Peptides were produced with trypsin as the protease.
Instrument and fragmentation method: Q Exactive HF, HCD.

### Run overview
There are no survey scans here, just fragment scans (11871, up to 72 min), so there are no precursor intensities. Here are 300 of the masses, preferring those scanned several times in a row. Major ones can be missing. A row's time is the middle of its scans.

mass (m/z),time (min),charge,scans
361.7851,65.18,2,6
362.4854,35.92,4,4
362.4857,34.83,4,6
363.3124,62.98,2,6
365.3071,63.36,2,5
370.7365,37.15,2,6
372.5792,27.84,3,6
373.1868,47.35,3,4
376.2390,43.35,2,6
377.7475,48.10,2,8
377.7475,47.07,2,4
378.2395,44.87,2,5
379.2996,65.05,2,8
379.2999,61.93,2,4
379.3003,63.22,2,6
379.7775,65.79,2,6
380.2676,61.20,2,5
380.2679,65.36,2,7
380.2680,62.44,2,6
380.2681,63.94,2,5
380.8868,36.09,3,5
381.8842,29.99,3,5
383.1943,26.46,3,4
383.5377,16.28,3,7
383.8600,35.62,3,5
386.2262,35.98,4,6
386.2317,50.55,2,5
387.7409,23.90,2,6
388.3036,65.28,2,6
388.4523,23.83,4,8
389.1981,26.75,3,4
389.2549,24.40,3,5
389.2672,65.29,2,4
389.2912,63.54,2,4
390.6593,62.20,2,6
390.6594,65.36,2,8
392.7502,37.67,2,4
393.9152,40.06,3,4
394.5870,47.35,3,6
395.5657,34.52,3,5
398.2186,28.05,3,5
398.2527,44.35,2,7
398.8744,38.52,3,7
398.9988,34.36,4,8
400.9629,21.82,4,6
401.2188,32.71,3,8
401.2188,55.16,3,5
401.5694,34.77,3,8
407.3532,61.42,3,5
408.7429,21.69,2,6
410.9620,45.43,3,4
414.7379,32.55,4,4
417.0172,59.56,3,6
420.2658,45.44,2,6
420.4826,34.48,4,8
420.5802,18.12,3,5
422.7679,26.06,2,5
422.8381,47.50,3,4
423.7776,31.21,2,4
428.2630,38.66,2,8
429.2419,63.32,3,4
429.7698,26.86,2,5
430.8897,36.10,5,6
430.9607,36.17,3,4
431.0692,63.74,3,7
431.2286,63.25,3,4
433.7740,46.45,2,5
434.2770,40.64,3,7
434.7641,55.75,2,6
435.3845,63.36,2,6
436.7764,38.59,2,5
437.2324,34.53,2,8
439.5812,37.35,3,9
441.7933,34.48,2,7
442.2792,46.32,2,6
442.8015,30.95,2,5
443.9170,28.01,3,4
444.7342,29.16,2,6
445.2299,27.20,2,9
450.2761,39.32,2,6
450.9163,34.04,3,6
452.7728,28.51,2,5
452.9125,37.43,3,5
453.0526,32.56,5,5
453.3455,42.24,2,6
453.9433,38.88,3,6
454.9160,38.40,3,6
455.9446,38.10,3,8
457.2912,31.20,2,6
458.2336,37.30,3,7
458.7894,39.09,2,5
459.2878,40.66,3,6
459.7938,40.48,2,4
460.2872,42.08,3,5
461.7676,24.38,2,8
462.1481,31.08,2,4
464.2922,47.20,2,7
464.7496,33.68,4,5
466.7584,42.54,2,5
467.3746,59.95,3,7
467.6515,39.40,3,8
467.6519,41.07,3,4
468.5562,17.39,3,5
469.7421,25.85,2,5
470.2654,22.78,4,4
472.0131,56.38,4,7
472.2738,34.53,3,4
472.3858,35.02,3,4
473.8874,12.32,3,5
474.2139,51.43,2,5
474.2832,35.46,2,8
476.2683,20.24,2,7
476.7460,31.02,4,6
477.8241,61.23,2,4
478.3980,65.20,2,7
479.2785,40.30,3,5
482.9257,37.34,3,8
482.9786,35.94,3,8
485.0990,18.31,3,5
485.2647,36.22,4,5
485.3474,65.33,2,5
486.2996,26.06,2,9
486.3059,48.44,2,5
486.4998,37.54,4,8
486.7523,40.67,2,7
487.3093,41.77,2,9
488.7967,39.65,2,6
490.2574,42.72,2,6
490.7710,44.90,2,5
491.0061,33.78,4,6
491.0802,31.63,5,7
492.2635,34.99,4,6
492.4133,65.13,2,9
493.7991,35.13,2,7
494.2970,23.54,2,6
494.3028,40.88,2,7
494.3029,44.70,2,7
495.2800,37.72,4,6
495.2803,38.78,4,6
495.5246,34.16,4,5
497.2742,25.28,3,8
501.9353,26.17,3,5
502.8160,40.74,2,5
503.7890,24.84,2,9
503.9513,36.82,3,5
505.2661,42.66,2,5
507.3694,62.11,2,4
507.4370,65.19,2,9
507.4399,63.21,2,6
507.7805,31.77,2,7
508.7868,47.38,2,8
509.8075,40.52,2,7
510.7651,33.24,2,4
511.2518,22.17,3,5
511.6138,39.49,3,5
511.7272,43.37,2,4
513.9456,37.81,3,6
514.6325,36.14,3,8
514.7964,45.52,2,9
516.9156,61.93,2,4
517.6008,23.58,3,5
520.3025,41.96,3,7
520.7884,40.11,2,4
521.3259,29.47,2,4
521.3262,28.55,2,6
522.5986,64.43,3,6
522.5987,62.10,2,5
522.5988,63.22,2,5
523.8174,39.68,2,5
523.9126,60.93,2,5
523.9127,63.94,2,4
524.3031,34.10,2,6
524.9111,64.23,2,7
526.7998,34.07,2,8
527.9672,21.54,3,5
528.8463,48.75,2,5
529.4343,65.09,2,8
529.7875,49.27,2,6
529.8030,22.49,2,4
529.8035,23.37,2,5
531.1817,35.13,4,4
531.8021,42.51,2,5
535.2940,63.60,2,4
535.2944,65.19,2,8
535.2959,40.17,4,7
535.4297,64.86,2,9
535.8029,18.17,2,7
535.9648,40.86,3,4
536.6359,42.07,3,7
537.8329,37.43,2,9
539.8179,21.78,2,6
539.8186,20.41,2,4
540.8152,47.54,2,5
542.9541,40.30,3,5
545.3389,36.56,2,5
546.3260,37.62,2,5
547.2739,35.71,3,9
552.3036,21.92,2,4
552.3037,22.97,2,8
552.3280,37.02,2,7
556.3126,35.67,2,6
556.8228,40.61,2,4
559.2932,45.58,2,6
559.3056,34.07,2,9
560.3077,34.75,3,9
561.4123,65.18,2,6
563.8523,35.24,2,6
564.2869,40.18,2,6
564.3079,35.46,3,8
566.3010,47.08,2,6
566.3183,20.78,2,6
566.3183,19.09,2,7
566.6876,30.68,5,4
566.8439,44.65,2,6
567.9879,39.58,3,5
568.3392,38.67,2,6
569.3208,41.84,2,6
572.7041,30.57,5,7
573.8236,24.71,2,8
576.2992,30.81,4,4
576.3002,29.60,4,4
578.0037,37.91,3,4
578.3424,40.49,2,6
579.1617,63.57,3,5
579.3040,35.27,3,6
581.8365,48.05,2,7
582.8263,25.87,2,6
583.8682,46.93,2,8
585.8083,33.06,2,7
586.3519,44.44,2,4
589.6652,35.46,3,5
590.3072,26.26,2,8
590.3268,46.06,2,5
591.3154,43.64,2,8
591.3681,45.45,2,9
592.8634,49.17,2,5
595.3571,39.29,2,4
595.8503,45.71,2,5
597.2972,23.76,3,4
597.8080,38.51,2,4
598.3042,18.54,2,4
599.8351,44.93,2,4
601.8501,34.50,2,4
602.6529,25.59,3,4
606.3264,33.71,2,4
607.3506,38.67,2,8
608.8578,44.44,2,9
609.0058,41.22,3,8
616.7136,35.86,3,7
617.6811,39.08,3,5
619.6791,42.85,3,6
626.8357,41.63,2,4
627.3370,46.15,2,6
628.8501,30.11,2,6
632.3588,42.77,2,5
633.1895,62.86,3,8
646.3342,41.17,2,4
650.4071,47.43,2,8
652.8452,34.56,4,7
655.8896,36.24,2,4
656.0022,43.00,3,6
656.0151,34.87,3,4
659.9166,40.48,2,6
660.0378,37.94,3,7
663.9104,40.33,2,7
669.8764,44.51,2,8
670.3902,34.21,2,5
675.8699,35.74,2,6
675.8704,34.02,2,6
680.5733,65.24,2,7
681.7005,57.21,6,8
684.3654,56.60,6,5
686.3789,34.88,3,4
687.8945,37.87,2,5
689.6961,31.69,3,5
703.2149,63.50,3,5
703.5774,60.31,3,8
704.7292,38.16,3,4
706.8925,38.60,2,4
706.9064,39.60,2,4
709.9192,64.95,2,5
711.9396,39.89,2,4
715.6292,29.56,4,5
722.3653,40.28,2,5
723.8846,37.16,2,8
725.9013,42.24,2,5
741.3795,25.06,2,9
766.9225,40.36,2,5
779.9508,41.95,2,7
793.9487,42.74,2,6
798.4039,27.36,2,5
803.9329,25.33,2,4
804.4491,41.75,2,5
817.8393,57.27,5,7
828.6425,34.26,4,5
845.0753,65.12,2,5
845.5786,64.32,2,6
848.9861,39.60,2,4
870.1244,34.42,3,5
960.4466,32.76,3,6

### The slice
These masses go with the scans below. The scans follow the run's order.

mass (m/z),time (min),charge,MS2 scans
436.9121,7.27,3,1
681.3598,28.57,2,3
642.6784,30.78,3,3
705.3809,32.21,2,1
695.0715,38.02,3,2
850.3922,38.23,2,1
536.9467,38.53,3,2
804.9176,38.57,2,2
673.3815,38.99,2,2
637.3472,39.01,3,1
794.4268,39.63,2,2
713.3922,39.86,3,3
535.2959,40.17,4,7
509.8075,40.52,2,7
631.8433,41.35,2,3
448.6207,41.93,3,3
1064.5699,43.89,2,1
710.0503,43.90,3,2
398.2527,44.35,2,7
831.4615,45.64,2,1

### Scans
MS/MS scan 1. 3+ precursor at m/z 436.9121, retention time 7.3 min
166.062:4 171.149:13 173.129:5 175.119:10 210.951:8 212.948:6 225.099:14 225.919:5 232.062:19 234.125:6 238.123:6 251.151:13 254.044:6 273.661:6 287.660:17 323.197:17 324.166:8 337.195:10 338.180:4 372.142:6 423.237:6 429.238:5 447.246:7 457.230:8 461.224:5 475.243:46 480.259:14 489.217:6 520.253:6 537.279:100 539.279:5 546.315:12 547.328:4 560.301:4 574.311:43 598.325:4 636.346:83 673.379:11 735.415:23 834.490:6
Likeliest peptide: LHSHVVVGGFTR (prob. 99%)
Fragment assignments: {"y(1)": 175.119, "internal HS": 225.099, "b(4)(2+)": 238.123, "b(2)": 251.151, "b(5)(2+)": 287.660, "internal SHV": 324.166, "b(6)(2+)": 337.195, "b(3)": 338.180, "y(3)": 423.237, "a(4)": 447.246, "b(4)-18": 457.230, "internal HSHV": 461.224, "b(4)": 475.243, "y(4)": 480.259, "y(5)-17": 520.253, "y(5)": 537.279, "a(5)": 546.315, "b(5)": 574.311, "y(11)(2+)": 598.325, "y(6)": 636.346, "b(6)": 673.379, "y(7)": 735.415, "y(8)": 834.490}

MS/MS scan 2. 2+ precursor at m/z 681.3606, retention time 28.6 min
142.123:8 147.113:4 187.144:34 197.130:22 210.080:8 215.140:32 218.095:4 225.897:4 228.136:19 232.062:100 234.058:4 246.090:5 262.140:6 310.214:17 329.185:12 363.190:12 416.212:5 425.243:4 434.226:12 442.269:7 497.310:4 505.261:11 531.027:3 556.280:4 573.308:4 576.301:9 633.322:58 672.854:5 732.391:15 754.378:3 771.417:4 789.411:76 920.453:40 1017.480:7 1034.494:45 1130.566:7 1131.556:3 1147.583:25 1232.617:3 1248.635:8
Likeliest peptide: ITLNMGVGAAATDK (prob. 99%)
Fragment assignments: {"y(1)": 147.113, "a(2)": 187.144, "b(2)-18": 197.130, "b(2)": 215.140, "internal NM-28": 218.095, "internal LN": 228.136, "internal NM": 246.090, "y(2)": 262.140, "b(3)-18": 310.214, "internal TLN": 329.185, "y(3)": 363.190, "y(4)-18": 416.212, "b(4)-17": 425.243, "y(4)": 434.226, "b(4)": 442.269, "y(5)": 505.261, "b(5)-17": 556.280, "b(5)": 573.308, "y(6)": 576.301, "y(7)": 633.322, "parent-17(2+)": 672.854, "y(8)": 732.391, "y(9)": 789.411, "y(10)": 920.453, "y(11)-17": 1017.480, "y(11)": 1034.494, "y(12)": 1147.583, "y(13)": 1248.635}

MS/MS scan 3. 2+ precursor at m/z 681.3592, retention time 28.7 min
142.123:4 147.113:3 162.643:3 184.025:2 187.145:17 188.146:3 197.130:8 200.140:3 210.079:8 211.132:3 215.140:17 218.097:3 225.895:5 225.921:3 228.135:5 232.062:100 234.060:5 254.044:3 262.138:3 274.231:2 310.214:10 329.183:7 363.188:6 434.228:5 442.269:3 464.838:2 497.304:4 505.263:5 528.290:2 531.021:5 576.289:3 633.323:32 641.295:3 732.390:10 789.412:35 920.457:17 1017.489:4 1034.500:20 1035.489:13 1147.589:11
The same precursor as scan 2 and at about the same time. Shared peaks include that scan's y(4), y(5), y(7), y(8), y(9), y(10), y(11) and y(12).
Likeliest peptide: ITLNMGVGAAATDK (prob. 99%)
Fragment assignments: {"y(1)": 147.113, "a(2)": 187.145, "a(2) isotope": 188.146, "b(2)-18": 197.130, "internal LN-28": 200.140, "b(2)": 215.140, "internal LN": 228.135, "y(2)": 262.138, "b(3)-18": 310.214, "internal TLN": 329.183, "y(3)": 363.188, "y(4)": 434.228, "b(4)": 442.269, "y(5)": 505.263, "y(7)": 633.323, "y(8)": 732.390, "y(9)": 789.412, "y(10)": 920.457, "y(11)": 1034.500, "y(12)": 1147.589}

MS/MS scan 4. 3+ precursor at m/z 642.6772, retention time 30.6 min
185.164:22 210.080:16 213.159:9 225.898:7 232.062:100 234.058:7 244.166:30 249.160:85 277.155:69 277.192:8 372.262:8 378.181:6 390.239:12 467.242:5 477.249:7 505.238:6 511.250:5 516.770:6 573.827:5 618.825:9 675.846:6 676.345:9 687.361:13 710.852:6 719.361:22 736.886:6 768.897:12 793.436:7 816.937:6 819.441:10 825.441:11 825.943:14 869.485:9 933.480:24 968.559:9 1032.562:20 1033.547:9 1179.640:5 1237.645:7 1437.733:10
Likeliest peptide: IYLVSNGFVNAM[+15.9949]TQKPK (prob. 99%)
Fragment assignments: {"internal LV-28": 185.164, "internal LV": 213.159, "y(2)": 244.166, "a(2)": 249.160, "b(2)": 277.155, "y(3)": 372.262, "b(3)": 390.239, "y(8)(2+)": 467.242, "y(11)(2+)": 618.825, "y(12)(2+)": 675.846, "y(12)(2+) isotope": 676.345, "y(13)-64(2+)": 687.361, "y(13)-17(2+)": 710.852, "y(13)(2+)": 719.361, "y(14)(2+)": 768.897, "y(15)-64(2+)": 793.436, "y(15)-17(2+)": 816.937, "y(7)": 819.441, "y(15)(2+)": 825.441, "y(15)(2+) isotope": 825.943, "y(8)-64": 869.485, "y(8)": 933.480, "y(9)-64": 968.559, "y(9)": 1032.562, "y(13)": 1437.733}

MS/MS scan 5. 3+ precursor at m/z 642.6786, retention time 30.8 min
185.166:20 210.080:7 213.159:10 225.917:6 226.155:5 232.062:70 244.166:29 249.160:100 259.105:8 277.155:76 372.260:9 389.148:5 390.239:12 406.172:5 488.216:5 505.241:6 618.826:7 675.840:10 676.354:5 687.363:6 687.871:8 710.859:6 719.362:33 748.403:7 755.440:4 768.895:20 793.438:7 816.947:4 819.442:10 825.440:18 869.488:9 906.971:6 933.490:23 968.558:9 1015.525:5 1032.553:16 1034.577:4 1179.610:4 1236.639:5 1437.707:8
Same precursor as scan 4 and at about the same time. Shared peaks include scan 4's y(8), y(9), y(11)(2+), y(12)(2+), y(13), y(13)(2+), y(14)(2+) and y(15)(2+).
Likeliest peptide: IYLVSNGFVNAM[+15.9949]TQKPK (prob. 99%)
Fragment assignments: {"internal LV-28": 185.166, "internal LV": 213.159, "y(2)-18": 226.155, "y(2)": 244.166, "a(2)": 249.160, "internal SNG": 259.105, "b(2)": 277.155, "y(3)": 372.260, "b(3)": 390.239, "internal SNGF": 406.172, "internal M[+15.9949]TQK": 505.241, "y(11)(2+)": 618.826, "y(12)(2+)": 675.840, "y(13)-64(2+)": 687.363, "y(13)(2+)": 719.362, "y(6)": 748.403, "y(7)-64": 755.440, "y(14)(2+)": 768.895, "y(15)-64(2+)": 793.438, "y(7)": 819.442, "y(15)(2+)": 825.440, "y(8)-64": 869.488, "y(16)(2+)": 906.971, "y(8)": 933.490, "y(9)-64": 968.558, "y(9)-17": 1015.525, "y(9)": 1032.553, "y(10)": 1179.610, "y(11)": 1236.639, "y(13)": 1437.707}

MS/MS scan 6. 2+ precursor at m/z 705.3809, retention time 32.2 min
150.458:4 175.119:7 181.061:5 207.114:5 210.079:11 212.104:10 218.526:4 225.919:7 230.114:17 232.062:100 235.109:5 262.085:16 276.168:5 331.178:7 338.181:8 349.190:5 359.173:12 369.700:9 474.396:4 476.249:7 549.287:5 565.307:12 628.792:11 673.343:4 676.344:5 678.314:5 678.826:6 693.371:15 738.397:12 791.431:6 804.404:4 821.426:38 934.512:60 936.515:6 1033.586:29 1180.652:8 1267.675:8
Likeliest peptide: AASFVLQQNIYR (prob. 99%)
Fragment assignments: {"y(1)": 175.119, "internal SF-28": 207.114, "b(3)-18": 212.104, "b(3)": 230.114, "internal SF": 235.109, "y(2)": 338.181, "b(4)-18": 359.173, "b(5)": 476.249, "y(4)": 565.307, "y(5)-17": 676.344, "y(5)": 693.371, "y(6)-17": 804.404, "y(6)": 821.426, "y(7)": 934.512, "y(8)": 1033.586, "y(9)": 1180.652, "y(10)": 1267.675}

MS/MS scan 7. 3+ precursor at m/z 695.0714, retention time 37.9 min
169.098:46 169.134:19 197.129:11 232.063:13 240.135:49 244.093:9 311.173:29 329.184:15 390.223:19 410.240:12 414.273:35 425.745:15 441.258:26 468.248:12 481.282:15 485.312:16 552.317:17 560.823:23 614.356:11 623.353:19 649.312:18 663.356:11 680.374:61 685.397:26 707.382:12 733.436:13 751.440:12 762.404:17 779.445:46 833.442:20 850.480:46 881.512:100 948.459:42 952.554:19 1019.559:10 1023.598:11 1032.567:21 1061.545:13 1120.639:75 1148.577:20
Likeliest peptide: NPVVAAAGVALPAAPVAEAPVAK (prob. 99%)
Fragment assignments: {"internal PA": 169.098, "internal PV-28": 169.134, "internal PV": 197.129, "internal PAA": 240.135, "b(3)": 311.173, "b(4)": 410.240, "y(4)": 414.273, "y(9)(2+)": 441.258, "internal PVAEA": 468.248, "b(5)": 481.282, "y(5)": 485.312, "b(6)": 552.317, "y(12)(2+)": 560.823, "y(6)": 614.356, "b(7)": 623.353, "b(8)-17": 663.356, "b(8)": 680.374, "y(7)": 685.397, "b(9)": 779.445, "b(10)-17": 833.442, "b(10)": 850.480, "y(9)": 881.512, "y(10)": 952.554, "y(11)": 1023.598, "y(12)": 1120.639}

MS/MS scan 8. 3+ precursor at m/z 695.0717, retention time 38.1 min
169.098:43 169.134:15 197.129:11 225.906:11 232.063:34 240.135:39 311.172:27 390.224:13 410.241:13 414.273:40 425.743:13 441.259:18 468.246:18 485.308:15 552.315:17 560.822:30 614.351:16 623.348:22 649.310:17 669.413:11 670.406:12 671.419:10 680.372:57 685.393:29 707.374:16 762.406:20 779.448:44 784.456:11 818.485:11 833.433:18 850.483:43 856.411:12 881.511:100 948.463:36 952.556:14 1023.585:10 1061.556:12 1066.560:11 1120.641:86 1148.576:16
The same precursor as scan 7 and at about the same time. Recurring here: scan 7's y(6), y(7), y(9), y(9)(2+), y(10), y(11), y(12) and y(12)(2+).
Likeliest peptide: NPVVAAAGVALPAAPVAEAPVAK (prob. 99%)
Fragment assignments: {"internal PA": 169.098, "internal PV-28": 169.134, "internal PV": 197.129, "internal PAA": 240.135, "b(3)": 311.172, "b(4)": 410.241, "y(4)": 414.273, "y(9)(2+)": 441.259, "internal PVAEA": 468.246, "y(5)": 485.308, "b(6)": 552.315, "y(12)(2+)": 560.822, "y(6)": 614.351, "b(7)": 623.348, "b(8)": 680.372, "y(7)": 685.393, "b(9)-17": 762.406, "b(9)": 779.448, "y(8)": 784.456, "b(10)": 850.483, "y(9)": 881.511, "y(10)": 952.556, "y(11)": 1023.585, "y(12)": 1120.641}

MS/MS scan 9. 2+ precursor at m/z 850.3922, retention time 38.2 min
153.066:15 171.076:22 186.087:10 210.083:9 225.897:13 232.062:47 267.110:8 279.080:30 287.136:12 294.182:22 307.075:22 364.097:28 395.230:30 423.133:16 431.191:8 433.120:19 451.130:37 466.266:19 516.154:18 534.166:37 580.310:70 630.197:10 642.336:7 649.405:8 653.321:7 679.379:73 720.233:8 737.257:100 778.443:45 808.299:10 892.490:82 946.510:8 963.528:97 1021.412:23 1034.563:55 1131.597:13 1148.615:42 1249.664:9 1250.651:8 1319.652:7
Likeliest peptide: C[+39.9949]YGSTNAANVVNATFK (prob. 75%) / none of these (prob. 25%)
Fragment assignments: {"internal NA": 186.087, "a(2)": 279.080, "internal TNA": 287.136, "y(2)": 294.182, "b(2)": 307.075, "b(3)": 364.097, "y(3)": 395.230, "a(4)": 423.133, "b(4)-18": 433.120, "b(4)": 451.130, "y(4)": 466.266, "b(5)-18": 534.166, "y(5)": 580.310, "y(6)": 679.379, "b(7)-17": 720.233, "b(7)": 737.257, "y(7)": 778.443, "b(8)": 808.299, "y(8)": 892.490, "y(9)-17": 946.510, "y(9)": 963.528, "b(10)": 1021.412, "y(10)": 1034.563, "y(11)": 1148.615, "y(12)": 1249.664, "y(13)-17": 1319.652}

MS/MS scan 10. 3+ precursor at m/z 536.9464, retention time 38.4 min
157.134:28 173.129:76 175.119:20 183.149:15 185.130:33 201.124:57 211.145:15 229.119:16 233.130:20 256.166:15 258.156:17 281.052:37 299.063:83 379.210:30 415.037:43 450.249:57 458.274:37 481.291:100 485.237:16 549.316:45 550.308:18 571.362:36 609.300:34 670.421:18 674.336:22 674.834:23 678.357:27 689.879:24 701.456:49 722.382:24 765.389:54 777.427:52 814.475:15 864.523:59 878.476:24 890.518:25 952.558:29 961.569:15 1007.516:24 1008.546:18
Likeliest peptide: TVSGSAVELSEVAFGR (prob. 99%)
Fragment assignments: {"a(2)": 173.129, "y(1)": 175.119, "b(2)": 201.124, "y(3)": 379.210, "y(4)": 450.249, "b(6)-18": 485.237, "y(5)": 549.316, "y(6)": 678.357, "y(7)": 765.389, "y(8)": 878.476, "y(9)": 1007.516}

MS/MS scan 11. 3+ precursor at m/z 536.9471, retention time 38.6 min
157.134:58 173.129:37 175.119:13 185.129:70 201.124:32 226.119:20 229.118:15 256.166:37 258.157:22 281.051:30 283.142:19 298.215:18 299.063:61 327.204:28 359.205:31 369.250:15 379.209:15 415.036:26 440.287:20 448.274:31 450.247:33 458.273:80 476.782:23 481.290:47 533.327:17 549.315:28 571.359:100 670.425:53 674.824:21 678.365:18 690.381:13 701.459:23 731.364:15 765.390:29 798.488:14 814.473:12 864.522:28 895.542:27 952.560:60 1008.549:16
The same precursor as scan 10 and at about the same time. Recurring here: that scan's b(2), y(1), y(3), y(4), y(5), y(6) and y(7).
Likeliest peptide: TVSGSAVELSEVAFGR (prob. 99%)
Fragment assignments: {"a(2)": 173.129, "y(1)": 175.119, "b(2)": 201.124, "y(3)": 379.209, "y(4)": 450.247, "y(5)": 549.315, "y(6)": 678.365, "b(8)": 731.364, "y(7)": 765.390}

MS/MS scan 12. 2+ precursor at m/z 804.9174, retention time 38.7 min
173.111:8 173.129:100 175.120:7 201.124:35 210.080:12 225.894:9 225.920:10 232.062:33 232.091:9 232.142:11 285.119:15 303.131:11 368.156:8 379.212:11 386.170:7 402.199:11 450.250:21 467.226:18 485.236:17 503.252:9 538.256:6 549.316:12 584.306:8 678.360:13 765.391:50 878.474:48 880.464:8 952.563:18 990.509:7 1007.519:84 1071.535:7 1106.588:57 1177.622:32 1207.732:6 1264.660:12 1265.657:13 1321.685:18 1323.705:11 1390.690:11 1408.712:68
The same neutral mass as scan 11, at another charge and at about the same time. Recurring here: scan 11's b(2), y(1), y(3), y(4), y(5), y(6) and y(7).
Likeliest peptide: TVSGSAVELSEVAFGR (prob. 99%)
Fragment assignments: {"a(2)": 173.129, "y(1)": 175.120, "b(2)": 201.124, "internal SGS": 232.091, "y(2)": 232.142, "internal SGSA": 303.131, "y(3)": 379.212, "y(4)": 450.250, "b(6)-18": 485.236, "b(6)": 503.252, "y(5)": 549.316, "b(7)-18": 584.306, "y(6)": 678.360, "y(7)": 765.391, "y(8)": 878.474, "y(9)": 1007.519, "y(10)": 1106.588, "y(11)": 1177.622, "y(12)": 1264.660, "y(12) isotope": 1265.657, "y(13)": 1321.685, "y(14)-18": 1390.690, "y(14)": 1408.712}

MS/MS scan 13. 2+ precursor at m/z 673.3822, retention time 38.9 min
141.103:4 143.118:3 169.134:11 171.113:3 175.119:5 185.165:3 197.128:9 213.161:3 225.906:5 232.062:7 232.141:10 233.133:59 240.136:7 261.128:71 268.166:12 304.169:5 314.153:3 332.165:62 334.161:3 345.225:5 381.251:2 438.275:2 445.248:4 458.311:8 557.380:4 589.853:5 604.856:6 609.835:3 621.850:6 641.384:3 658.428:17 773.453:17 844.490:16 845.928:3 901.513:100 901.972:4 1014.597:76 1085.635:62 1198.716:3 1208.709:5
Likeliest peptide: M[+15.9949]LALGADTVLLGR (prob. 99%)
Fragment assignments: {"internal LG-28": 143.118, "internal LG": 171.113, "y(1)": 175.119, "internal VL-28": 185.165, "b(2)-64": 197.128, "internal VL": 213.161, "y(2)": 232.141, "a(2)": 233.133, "b(2)": 261.128, "b(3)-64": 268.166, "a(3)": 304.169, "b(3)-18": 314.153, "b(3)": 332.165, "y(3)": 345.225, "b(4)-64": 381.251, "b(5)-64": 438.275, "b(4)": 445.248, "y(4)": 458.311, "y(5)": 557.380, "parent-64(2+)": 641.384, "y(6)": 658.428, "y(7)": 773.453, "y(8)": 844.490, "y(9)": 901.513, "y(10)": 1014.597, "y(11)": 1085.635, "y(12)": 1198.716}

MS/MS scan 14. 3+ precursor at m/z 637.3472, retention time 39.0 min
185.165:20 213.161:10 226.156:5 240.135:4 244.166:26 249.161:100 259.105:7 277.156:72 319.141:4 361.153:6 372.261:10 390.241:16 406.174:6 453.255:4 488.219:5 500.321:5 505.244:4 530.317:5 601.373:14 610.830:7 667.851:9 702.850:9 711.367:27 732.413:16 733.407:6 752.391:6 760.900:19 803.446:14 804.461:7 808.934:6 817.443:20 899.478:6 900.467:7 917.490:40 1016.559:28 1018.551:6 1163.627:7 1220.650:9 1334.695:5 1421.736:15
Compared with scan 4, this peptide measures about 15.99 Da lighter. Recurring here: scan 4's b(2), b(3), y(2) and y(3). Shifted by that mass, divided by the ion's charge: scan 4's y(7) to 803.446, y(8) to 917.490, y(9) to 1016.559, y(11)(2+) to 610.830, y(12)(2+) to 667.851.
Likeliest peptide: IYLVSNGFVNAMTQKPK (prob. 99%)
Fragment assignments: {"internal LV-28": 185.165, "internal LV": 213.161, "y(2)-18": 226.156, "y(2)": 244.166, "a(2)": 249.161, "internal SNG": 259.105, "b(2)": 277.156, "internal NGF": 319.141, "internal MTQ": 361.153, "y(3)": 372.261, "b(3)": 390.241, "internal SNGF": 406.174, "y(4)": 500.321, "y(5)": 601.373, "y(11)(2+)": 610.830, "y(12)(2+)": 667.851, "y(13)-17(2+)": 702.850, "y(13)(2+)": 711.367, "y(6)": 732.413, "y(14)-17(2+)": 752.391, "y(14)(2+)": 760.900, "y(7)": 803.446, "y(15)-17(2+)": 808.934, "y(15)(2+)": 817.443, "y(8)-18": 899.478, "y(8)-17": 900.467, "y(8)": 917.490, "y(9)": 1016.559, "y(10)": 1163.627, "y(11)": 1220.650, "y(12)": 1334.695, "y(13)": 1421.736}

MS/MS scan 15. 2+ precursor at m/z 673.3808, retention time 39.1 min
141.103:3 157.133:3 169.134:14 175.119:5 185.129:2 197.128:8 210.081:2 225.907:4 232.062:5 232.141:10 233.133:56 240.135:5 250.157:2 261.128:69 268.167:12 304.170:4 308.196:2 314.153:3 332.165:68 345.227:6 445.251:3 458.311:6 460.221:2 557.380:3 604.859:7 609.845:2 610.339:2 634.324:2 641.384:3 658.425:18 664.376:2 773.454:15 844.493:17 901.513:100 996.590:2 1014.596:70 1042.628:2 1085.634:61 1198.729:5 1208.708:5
Same precursor as scan 13 and at about the same time. The peaks in common include that scan's y(5), y(6), y(7), y(8), y(9), y(10), y(11) and y(12).
Likeliest peptide: M[+15.9949]LALGADTVLLGR (prob. 99%)
Fragment assignments: {"internal LA-28": 157.133, "y(1)": 175.119, "internal LA": 185.129, "b(2)-64": 197.128, "y(2)": 232.141, "a(2)": 233.133, "b(2)": 261.128, "b(3)-64": 268.167, "a(3)": 304.170, "b(3)-18": 314.153, "b(3)": 332.165, "y(3)": 345.227, "b(4)": 445.251, "y(4)": 458.311, "y(5)": 557.380, "parent-64(2+)": 641.384, "y(6)": 658.425, "parent-18(2+)": 664.376, "y(7)": 773.454, "y(8)": 844.493, "y(9)": 901.513, "y(10)-18": 996.590, "y(10)": 1014.596, "y(11)": 1085.634, "y(12)": 1198.729}

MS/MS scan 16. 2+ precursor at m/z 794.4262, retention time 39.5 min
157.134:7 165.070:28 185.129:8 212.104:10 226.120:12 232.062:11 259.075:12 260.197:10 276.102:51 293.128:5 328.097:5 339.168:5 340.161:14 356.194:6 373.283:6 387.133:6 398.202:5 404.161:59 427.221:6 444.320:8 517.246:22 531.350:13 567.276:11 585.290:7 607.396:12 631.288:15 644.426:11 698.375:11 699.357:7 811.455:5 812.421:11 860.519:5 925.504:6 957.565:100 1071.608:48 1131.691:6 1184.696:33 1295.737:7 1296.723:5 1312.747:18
Likeliest peptide: M[+15.9949]QQLNPSEISALIK (prob. 99%)
Fragment assignments: {"internal AL-28": 157.134, "internal AL": 185.129, "b(2)-64": 212.104, "b(2)-17": 259.075, "y(2)": 260.197, "b(2)": 276.102, "b(3)-64": 340.161, "internal QLN": 356.194, "y(3)": 373.283, "b(3)-17": 387.133, "b(3)": 404.161, "internal PSEI": 427.221, "y(4)": 444.320, "b(4)": 517.246, "y(5)": 531.350, "internal PSEISA": 585.290, "b(5)": 631.288, "y(8)": 860.519, "y(9)": 957.565, "y(10)": 1071.608, "y(11)": 1184.696, "y(12)-17": 1295.737, "y(12)": 1312.747}

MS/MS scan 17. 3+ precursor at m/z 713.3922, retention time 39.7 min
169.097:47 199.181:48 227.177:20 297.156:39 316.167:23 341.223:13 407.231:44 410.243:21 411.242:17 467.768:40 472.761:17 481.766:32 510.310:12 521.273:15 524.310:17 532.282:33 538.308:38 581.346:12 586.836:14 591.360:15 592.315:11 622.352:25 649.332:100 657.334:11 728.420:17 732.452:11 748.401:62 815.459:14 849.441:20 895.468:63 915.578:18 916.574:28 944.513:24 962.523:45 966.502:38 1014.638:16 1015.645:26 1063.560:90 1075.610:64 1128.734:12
Likeliest peptide: IINIHHSFLPAFVGANPYK (prob. 99%)
Fragment assignments: {"internal PA": 169.097, "a(2)": 199.181, "b(2)": 227.177, "internal PAF": 316.167, "b(3)": 341.223, "y(3)": 407.231, "b(8)-18(2+)": 472.761, "b(8)(2+)": 481.766, "y(4)": 521.273, "y(10)(2+)": 532.282, "b(9)(2+)": 538.308, "b(10)(2+)": 586.836, "b(5)": 591.360, "y(5)": 592.315, "b(11)(2+)": 622.352, "y(6)": 649.332, "b(6)": 728.420, "y(7)": 748.401, "b(7)": 815.459, "y(8)": 895.468, "b(8)-18": 944.513, "b(8)": 962.523, "y(9)": 966.502, "y(10)": 1063.560, "b(9)": 1075.610}

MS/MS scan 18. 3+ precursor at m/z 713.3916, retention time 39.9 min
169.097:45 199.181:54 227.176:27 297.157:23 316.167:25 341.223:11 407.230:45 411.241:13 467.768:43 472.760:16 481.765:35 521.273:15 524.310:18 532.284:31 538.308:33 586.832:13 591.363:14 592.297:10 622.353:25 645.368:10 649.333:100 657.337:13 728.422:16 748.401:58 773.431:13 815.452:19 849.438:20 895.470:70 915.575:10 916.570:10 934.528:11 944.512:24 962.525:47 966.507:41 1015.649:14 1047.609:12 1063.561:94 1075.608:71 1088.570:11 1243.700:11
Same precursor as scan 17 and at about the same time. Shared peaks include scan 17's y(3), y(4), y(6), y(7), y(8), y(9), y(10) and y(10)(2+).
Likeliest peptide: IINIHHSFLPAFVGANPYK (prob. 99%)
Fragment assignments: {"internal PA": 169.097, "a(2)": 199.181, "b(2)": 227.176, "internal PAF": 316.167, "b(3)": 341.223, "y(3)": 407.230, "b(8)-18(2+)": 472.760, "b(8)(2+)": 481.765, "y(4)": 521.273, "y(10)(2+)": 532.284, "b(9)(2+)": 538.308, "b(10)(2+)": 586.832, "b(5)": 591.363, "b(11)(2+)": 622.353, "y(6)": 649.333, "b(6)": 728.422, "y(7)": 748.401, "b(7)": 815.452, "y(8)": 895.470, "a(8)": 934.528, "b(8)-18": 944.512, "b(8)": 962.525, "y(9)": 966.507, "a(9)": 1047.609, "y(10)": 1063.561, "b(9)": 1075.608, "b(11)": 1243.700}

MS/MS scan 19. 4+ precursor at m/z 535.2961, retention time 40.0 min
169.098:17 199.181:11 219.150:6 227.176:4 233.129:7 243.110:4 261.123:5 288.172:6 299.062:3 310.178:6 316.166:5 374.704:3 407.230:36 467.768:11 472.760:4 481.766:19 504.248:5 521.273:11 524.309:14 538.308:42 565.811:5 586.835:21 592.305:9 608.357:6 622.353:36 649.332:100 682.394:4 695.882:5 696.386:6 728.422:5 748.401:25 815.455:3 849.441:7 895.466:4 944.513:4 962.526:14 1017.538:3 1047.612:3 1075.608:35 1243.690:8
Same neutral mass as scan 17, in a different charge state and at about the same time. Shared peaks include scan 17's b(10)(2+), b(11)(2+), y(3), y(4), y(5), y(6), y(7) and y(8).
Likeliest peptide: IINIHHSFLPAFVGANPYK (prob. 99%)
Fragment assignments: {"internal PA": 169.098, "a(2)": 199.181, "b(2)": 227.176, "internal PY-28": 233.129, "internal GAN": 243.110, "internal PY": 261.123, "y(2)": 310.178, "internal PAF": 316.166, "y(7)(2+)": 374.704, "y(3)": 407.230, "b(8)-18(2+)": 472.760, "b(8)(2+)": 481.766, "y(4)-17": 504.248, "y(4)": 521.273, "b(9)(2+)": 538.308, "b(10)(2+)": 586.835, "y(5)": 592.305, "b(11)(2+)": 622.353, "y(6)": 649.332, "b(12)(2+)": 695.882, "b(12)(2+) isotope": 696.386, "b(6)": 728.422, "y(7)": 748.401, "b(7)": 815.455, "y(8)": 895.466, "b(8)-18": 944.513, "b(8)": 962.526, "a(9)": 1047.612, "b(9)": 1075.608, "b(11)": 1243.690}

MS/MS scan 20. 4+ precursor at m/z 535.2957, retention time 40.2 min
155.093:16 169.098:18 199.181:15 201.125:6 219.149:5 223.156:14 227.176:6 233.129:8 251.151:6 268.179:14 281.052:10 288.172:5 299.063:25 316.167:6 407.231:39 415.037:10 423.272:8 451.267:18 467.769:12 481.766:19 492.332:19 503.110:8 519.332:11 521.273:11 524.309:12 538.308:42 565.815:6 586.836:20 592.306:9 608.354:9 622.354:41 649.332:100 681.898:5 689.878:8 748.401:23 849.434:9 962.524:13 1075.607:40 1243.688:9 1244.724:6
The same neutral mass as scan 18, in a different charge state and at about the same time. The peaks in common include that scan's b(9)(2+), b(10)(2+), b(11), b(11)(2+), y(3), y(4), y(6) and y(7).
Likeliest peptide: IINIHHSFLPAFVGANPYK (prob. 99%)
Fragment assignments: {"internal PA": 169.098, "a(2)": 199.181, "internal IH-28": 223.156, "b(2)": 227.176, "internal IH": 251.151, "internal PAF": 316.167, "y(3)": 407.231, "b(8)(2+)": 481.766, "y(4)": 521.273, "b(9)(2+)": 538.308, "b(10)(2+)": 586.836, "y(5)": 592.306, "b(11)(2+)": 622.354, "y(6)": 649.332, "y(7)": 748.401, "b(8)": 962.524, "b(9)": 1075.607, "b(11)": 1243.688}

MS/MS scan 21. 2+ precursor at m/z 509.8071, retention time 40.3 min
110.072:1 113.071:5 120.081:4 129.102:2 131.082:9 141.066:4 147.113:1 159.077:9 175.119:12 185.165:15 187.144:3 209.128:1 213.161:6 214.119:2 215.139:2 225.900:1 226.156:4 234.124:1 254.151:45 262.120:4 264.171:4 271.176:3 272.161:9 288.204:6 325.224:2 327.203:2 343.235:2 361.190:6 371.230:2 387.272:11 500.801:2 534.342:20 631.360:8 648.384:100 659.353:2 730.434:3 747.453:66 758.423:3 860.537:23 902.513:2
Likeliest peptide: GTLVNFVLR (prob. 99%)
Fragment assignments: {"imm. F": 120.081, "a(2)": 131.082, "b(2)-18": 141.066, "b(2)": 159.077, "y(1)": 175.119, "internal LV-28": 185.165, "internal TL-28": 187.144, "internal LV": 213.161, "internal VN": 214.119, "internal TL": 215.139, "internal NF-28": 234.124, "b(3)-18": 254.151, "internal NF": 262.120, "y(2)-17": 271.176, "b(3)": 272.161, "y(2)": 288.204, "internal LVN": 327.203, "a(4)": 343.235, "internal VNF": 361.190, "b(4)": 371.230, "y(3)": 387.272, "parent-18(2+)": 500.801, "y(4)": 534.342, "y(5)-17": 631.360, "y(5)": 648.384, "y(6)": 747.453, "y(7)": 860.537}

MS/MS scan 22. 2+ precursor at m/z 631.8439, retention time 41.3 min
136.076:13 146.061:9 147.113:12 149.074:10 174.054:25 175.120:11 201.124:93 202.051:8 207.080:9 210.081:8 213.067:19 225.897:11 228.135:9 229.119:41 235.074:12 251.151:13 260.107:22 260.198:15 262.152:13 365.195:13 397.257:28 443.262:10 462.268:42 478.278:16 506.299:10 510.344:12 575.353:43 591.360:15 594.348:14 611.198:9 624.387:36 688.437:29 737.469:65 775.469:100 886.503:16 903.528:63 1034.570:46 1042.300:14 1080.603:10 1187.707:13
Likeliest peptide: unknown

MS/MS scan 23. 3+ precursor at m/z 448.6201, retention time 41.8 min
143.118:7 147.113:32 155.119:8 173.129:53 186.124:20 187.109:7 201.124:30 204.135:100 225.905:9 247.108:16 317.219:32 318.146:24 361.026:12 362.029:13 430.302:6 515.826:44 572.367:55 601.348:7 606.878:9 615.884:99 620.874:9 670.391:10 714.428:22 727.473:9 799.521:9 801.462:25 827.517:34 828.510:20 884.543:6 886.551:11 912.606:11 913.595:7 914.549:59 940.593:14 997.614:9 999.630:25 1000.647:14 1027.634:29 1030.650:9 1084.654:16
Likeliest peptide: LSIFRPSLLIGK (prob. 99%)
Fragment assignments: {"y(1)": 147.113, "a(2)": 173.129, "y(2)-18": 186.124, "y(2)-17": 187.109, "b(2)": 201.124, "y(2)": 204.135, "y(3)": 317.219, "y(4)": 430.302, "y(9)(2+)": 515.826, "y(10)(2+)": 572.367, "y(11)-18(2+)": 606.878, "y(11)(2+)": 615.884, "b(6)": 714.428, "y(7)": 727.473, "b(7)": 801.462, "a(8)": 886.551, "b(8)": 914.549, "b(9)": 1027.634, "y(9)": 1030.650}

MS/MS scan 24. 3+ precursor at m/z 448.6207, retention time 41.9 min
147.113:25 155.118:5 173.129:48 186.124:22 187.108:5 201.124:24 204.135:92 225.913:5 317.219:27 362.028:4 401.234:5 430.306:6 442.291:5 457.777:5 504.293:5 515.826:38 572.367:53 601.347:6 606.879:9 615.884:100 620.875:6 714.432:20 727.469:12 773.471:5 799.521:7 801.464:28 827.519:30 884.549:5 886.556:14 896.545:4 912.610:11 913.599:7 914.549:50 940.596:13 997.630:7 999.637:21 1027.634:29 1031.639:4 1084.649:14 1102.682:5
Same precursor as scan 23 and at about the same time. The peaks in common include scan 23's y(1), y(2), y(3), y(4), y(7), y(9)(2+), y(10)(2+) and y(11)(2+).
Likeliest peptide: LSIFRPSLLIGK (prob. 99%)
Fragment assignments: {"y(1)": 147.113, "a(2)": 173.129, "y(2)-18": 186.124, "y(2)-17": 187.108, "b(2)": 201.124, "y(2)": 204.135, "y(3)": 317.219, "b(7)(2+)": 401.234, "y(4)": 430.306, "y(8)(2+)": 442.291, "b(8)(2+)": 457.777, "internal SIFR": 504.293, "y(9)(2+)": 515.826, "y(10)(2+)": 572.367, "y(11)-18(2+)": 606.879, "y(11)(2+)": 615.884, "b(6)": 714.432, "y(7)": 727.469, "a(7)": 773.471, "b(7)": 801.464, "a(8)": 886.556, "b(8)-18": 896.545, "b(8)": 914.549, "a(9)": 999.637, "b(9)": 1027.634}

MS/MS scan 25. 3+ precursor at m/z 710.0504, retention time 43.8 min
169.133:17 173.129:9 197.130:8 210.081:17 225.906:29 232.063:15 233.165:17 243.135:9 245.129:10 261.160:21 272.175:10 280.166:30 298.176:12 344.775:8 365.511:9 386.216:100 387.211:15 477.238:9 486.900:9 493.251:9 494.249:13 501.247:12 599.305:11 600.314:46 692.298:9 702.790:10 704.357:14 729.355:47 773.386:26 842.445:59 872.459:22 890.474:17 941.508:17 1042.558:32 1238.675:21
Likeliest peptide: IFTDAGVSVPVTVIEVDPNR (prob. 99%)
Fragment assignments: {"internal VP-28": 169.133, "internal VP": 197.130, "a(2)": 233.165, "internal IE": 243.135, "b(2)": 261.160, "internal PVT-18": 280.166, "internal PVT": 298.176, "y(3)": 386.216, "b(4)": 477.238, "y(4)": 501.247, "y(5)": 600.314, "b(7)": 704.357, "y(6)": 729.355, "b(8)-18": 773.386, "y(7)": 842.445, "b(9)-18": 872.459, "b(9)": 890.474, "y(8)": 941.508, "y(9)": 1042.558, "y(11)": 1238.675}

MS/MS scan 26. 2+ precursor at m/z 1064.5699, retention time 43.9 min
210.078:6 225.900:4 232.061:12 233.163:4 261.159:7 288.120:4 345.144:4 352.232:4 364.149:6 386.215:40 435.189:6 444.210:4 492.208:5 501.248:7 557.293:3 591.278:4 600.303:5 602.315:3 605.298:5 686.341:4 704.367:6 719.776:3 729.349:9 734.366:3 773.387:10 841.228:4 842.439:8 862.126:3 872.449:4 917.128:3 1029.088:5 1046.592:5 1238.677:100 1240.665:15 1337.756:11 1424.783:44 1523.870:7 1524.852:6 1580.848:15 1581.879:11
The same neutral mass as scan 25, at another charge and at about the same time. Recurring here: scan 25's b(2), b(7), y(3), y(4), y(5), y(6), y(7) and y(11).
Likeliest peptide: IFTDAGVSVPVTVIEVDPNR (prob. 99%)
Fragment assignments: {"a(2)": 233.163, "b(2)": 261.159, "internal TDA": 288.120, "internal TDAG": 345.144, "internal FTD": 364.149, "y(3)": 386.215, "internal FTDA": 435.189, "y(4)": 501.248, "y(5)": 600.303, "b(6)": 605.298, "b(7)-18": 686.341, "b(7)": 704.367, "y(6)": 729.349, "b(8)-18": 773.387, "y(7)": 842.439, "b(9)-18": 872.449, "y(11)": 1238.677, "y(12)": 1337.756, "y(13)": 1424.783, "y(14)": 1523.870, "y(15)": 1580.848}

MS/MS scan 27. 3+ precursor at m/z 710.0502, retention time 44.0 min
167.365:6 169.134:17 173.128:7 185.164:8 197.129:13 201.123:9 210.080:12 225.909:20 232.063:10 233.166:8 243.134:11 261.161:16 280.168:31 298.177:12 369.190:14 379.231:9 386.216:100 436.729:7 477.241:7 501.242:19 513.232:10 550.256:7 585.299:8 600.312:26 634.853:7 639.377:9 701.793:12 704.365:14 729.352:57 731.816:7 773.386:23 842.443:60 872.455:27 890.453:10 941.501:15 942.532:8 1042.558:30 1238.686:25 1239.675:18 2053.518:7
Same precursor as scan 25 and at about the same time. The peaks in common include scan 25's y(3), y(4), y(5), y(6), y(7), y(8), y(9) and y(11).
Likeliest peptide: IFTDAGVSVPVTVIEVDPNR (prob. 99%)
Fragment assignments: {"internal VP-28": 169.134, "internal VT-28": 173.128, "internal VP": 197.129, "internal VT": 201.123, "a(2)": 233.166, "internal IE": 243.134, "b(2)": 261.161, "internal PVT-18": 280.168, "internal PVT": 298.177, "y(3)-17": 369.190, "y(3)": 386.216, "b(4)": 477.241, "y(4)": 501.242, "y(5)": 600.312, "internal PVTVIE": 639.377, "b(7)": 704.365, "y(6)": 729.352, "b(8)-18": 773.386, "y(7)": 842.443, "b(9)-18": 872.455, "b(9)": 890.453, "y(8)": 941.501, "y(9)": 1042.558, "y(11)": 1238.686}

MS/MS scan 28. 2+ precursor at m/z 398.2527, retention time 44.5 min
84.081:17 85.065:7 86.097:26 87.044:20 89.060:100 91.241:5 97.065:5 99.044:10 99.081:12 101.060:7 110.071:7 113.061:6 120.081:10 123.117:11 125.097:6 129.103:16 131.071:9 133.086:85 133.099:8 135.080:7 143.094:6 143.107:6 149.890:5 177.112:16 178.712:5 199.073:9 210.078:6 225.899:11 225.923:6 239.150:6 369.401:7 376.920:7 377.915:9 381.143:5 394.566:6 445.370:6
Likeliest peptide: KAPAPRR (prob. 50%) / none of these (prob. 50%)
Fragment assignments: {"imm. K-17": 84.081}

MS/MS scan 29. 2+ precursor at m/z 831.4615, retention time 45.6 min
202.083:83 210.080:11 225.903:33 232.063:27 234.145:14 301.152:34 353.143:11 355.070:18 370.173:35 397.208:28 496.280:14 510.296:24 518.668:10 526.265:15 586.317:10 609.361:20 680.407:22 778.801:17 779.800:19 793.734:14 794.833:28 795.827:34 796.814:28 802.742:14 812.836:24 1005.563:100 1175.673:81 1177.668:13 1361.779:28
Likeliest peptide: SNVSVGLPLDALVYSK (prob. 99%)
Fragment assignments: {"b(2)": 202.083, "y(2)": 234.145, "b(3)": 301.152, "b(4)-18": 370.173, "y(3)": 397.208, "y(4)": 496.280, "internal PLDAL": 510.296, "b(6)-18": 526.265, "y(5)": 609.361, "y(6)": 680.407, "y(9)": 1005.563, "y(11)": 1175.673, "y(13)": 1361.779}

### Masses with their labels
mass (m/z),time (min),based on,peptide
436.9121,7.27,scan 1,LHSHVVVGGFTR
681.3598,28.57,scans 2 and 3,ITLNMGVGAAATDK
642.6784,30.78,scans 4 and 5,IYLVSNGFVNAM[+15.9949]TQKPK
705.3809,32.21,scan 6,AASFVLQQNIYR
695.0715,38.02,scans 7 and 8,NPVVAAAGVALPAAPVAEAPVAK
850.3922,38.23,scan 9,C[+39.9949]YGSTNAANVVNATFK (uncertain)
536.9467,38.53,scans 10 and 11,TVSGSAVELSEVAFGR
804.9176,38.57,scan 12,TVSGSAVELSEVAFGR
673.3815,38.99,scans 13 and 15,M[+15.9949]LALGADTVLLGR
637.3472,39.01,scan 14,IYLVSNGFVNAMTQKPK
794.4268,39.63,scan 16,M[+15.9949]QQLNPSEISALIK
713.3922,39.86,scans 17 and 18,IINIHHSFLPAFVGANPYK
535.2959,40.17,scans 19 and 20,IINIHHSFLPAFVGANPYK
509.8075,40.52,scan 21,GTLVNFVLR
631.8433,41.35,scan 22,unknown
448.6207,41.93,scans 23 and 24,LSIFRPSLLIGK
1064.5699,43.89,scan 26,IFTDAGVSVPVTVIEVDPNR
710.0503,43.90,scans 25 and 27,IFTDAGVSVPVTVIEVDPNR
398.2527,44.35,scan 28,KAPAPRR (uncertain)
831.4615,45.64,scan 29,SNVSVGLPLDALVYSK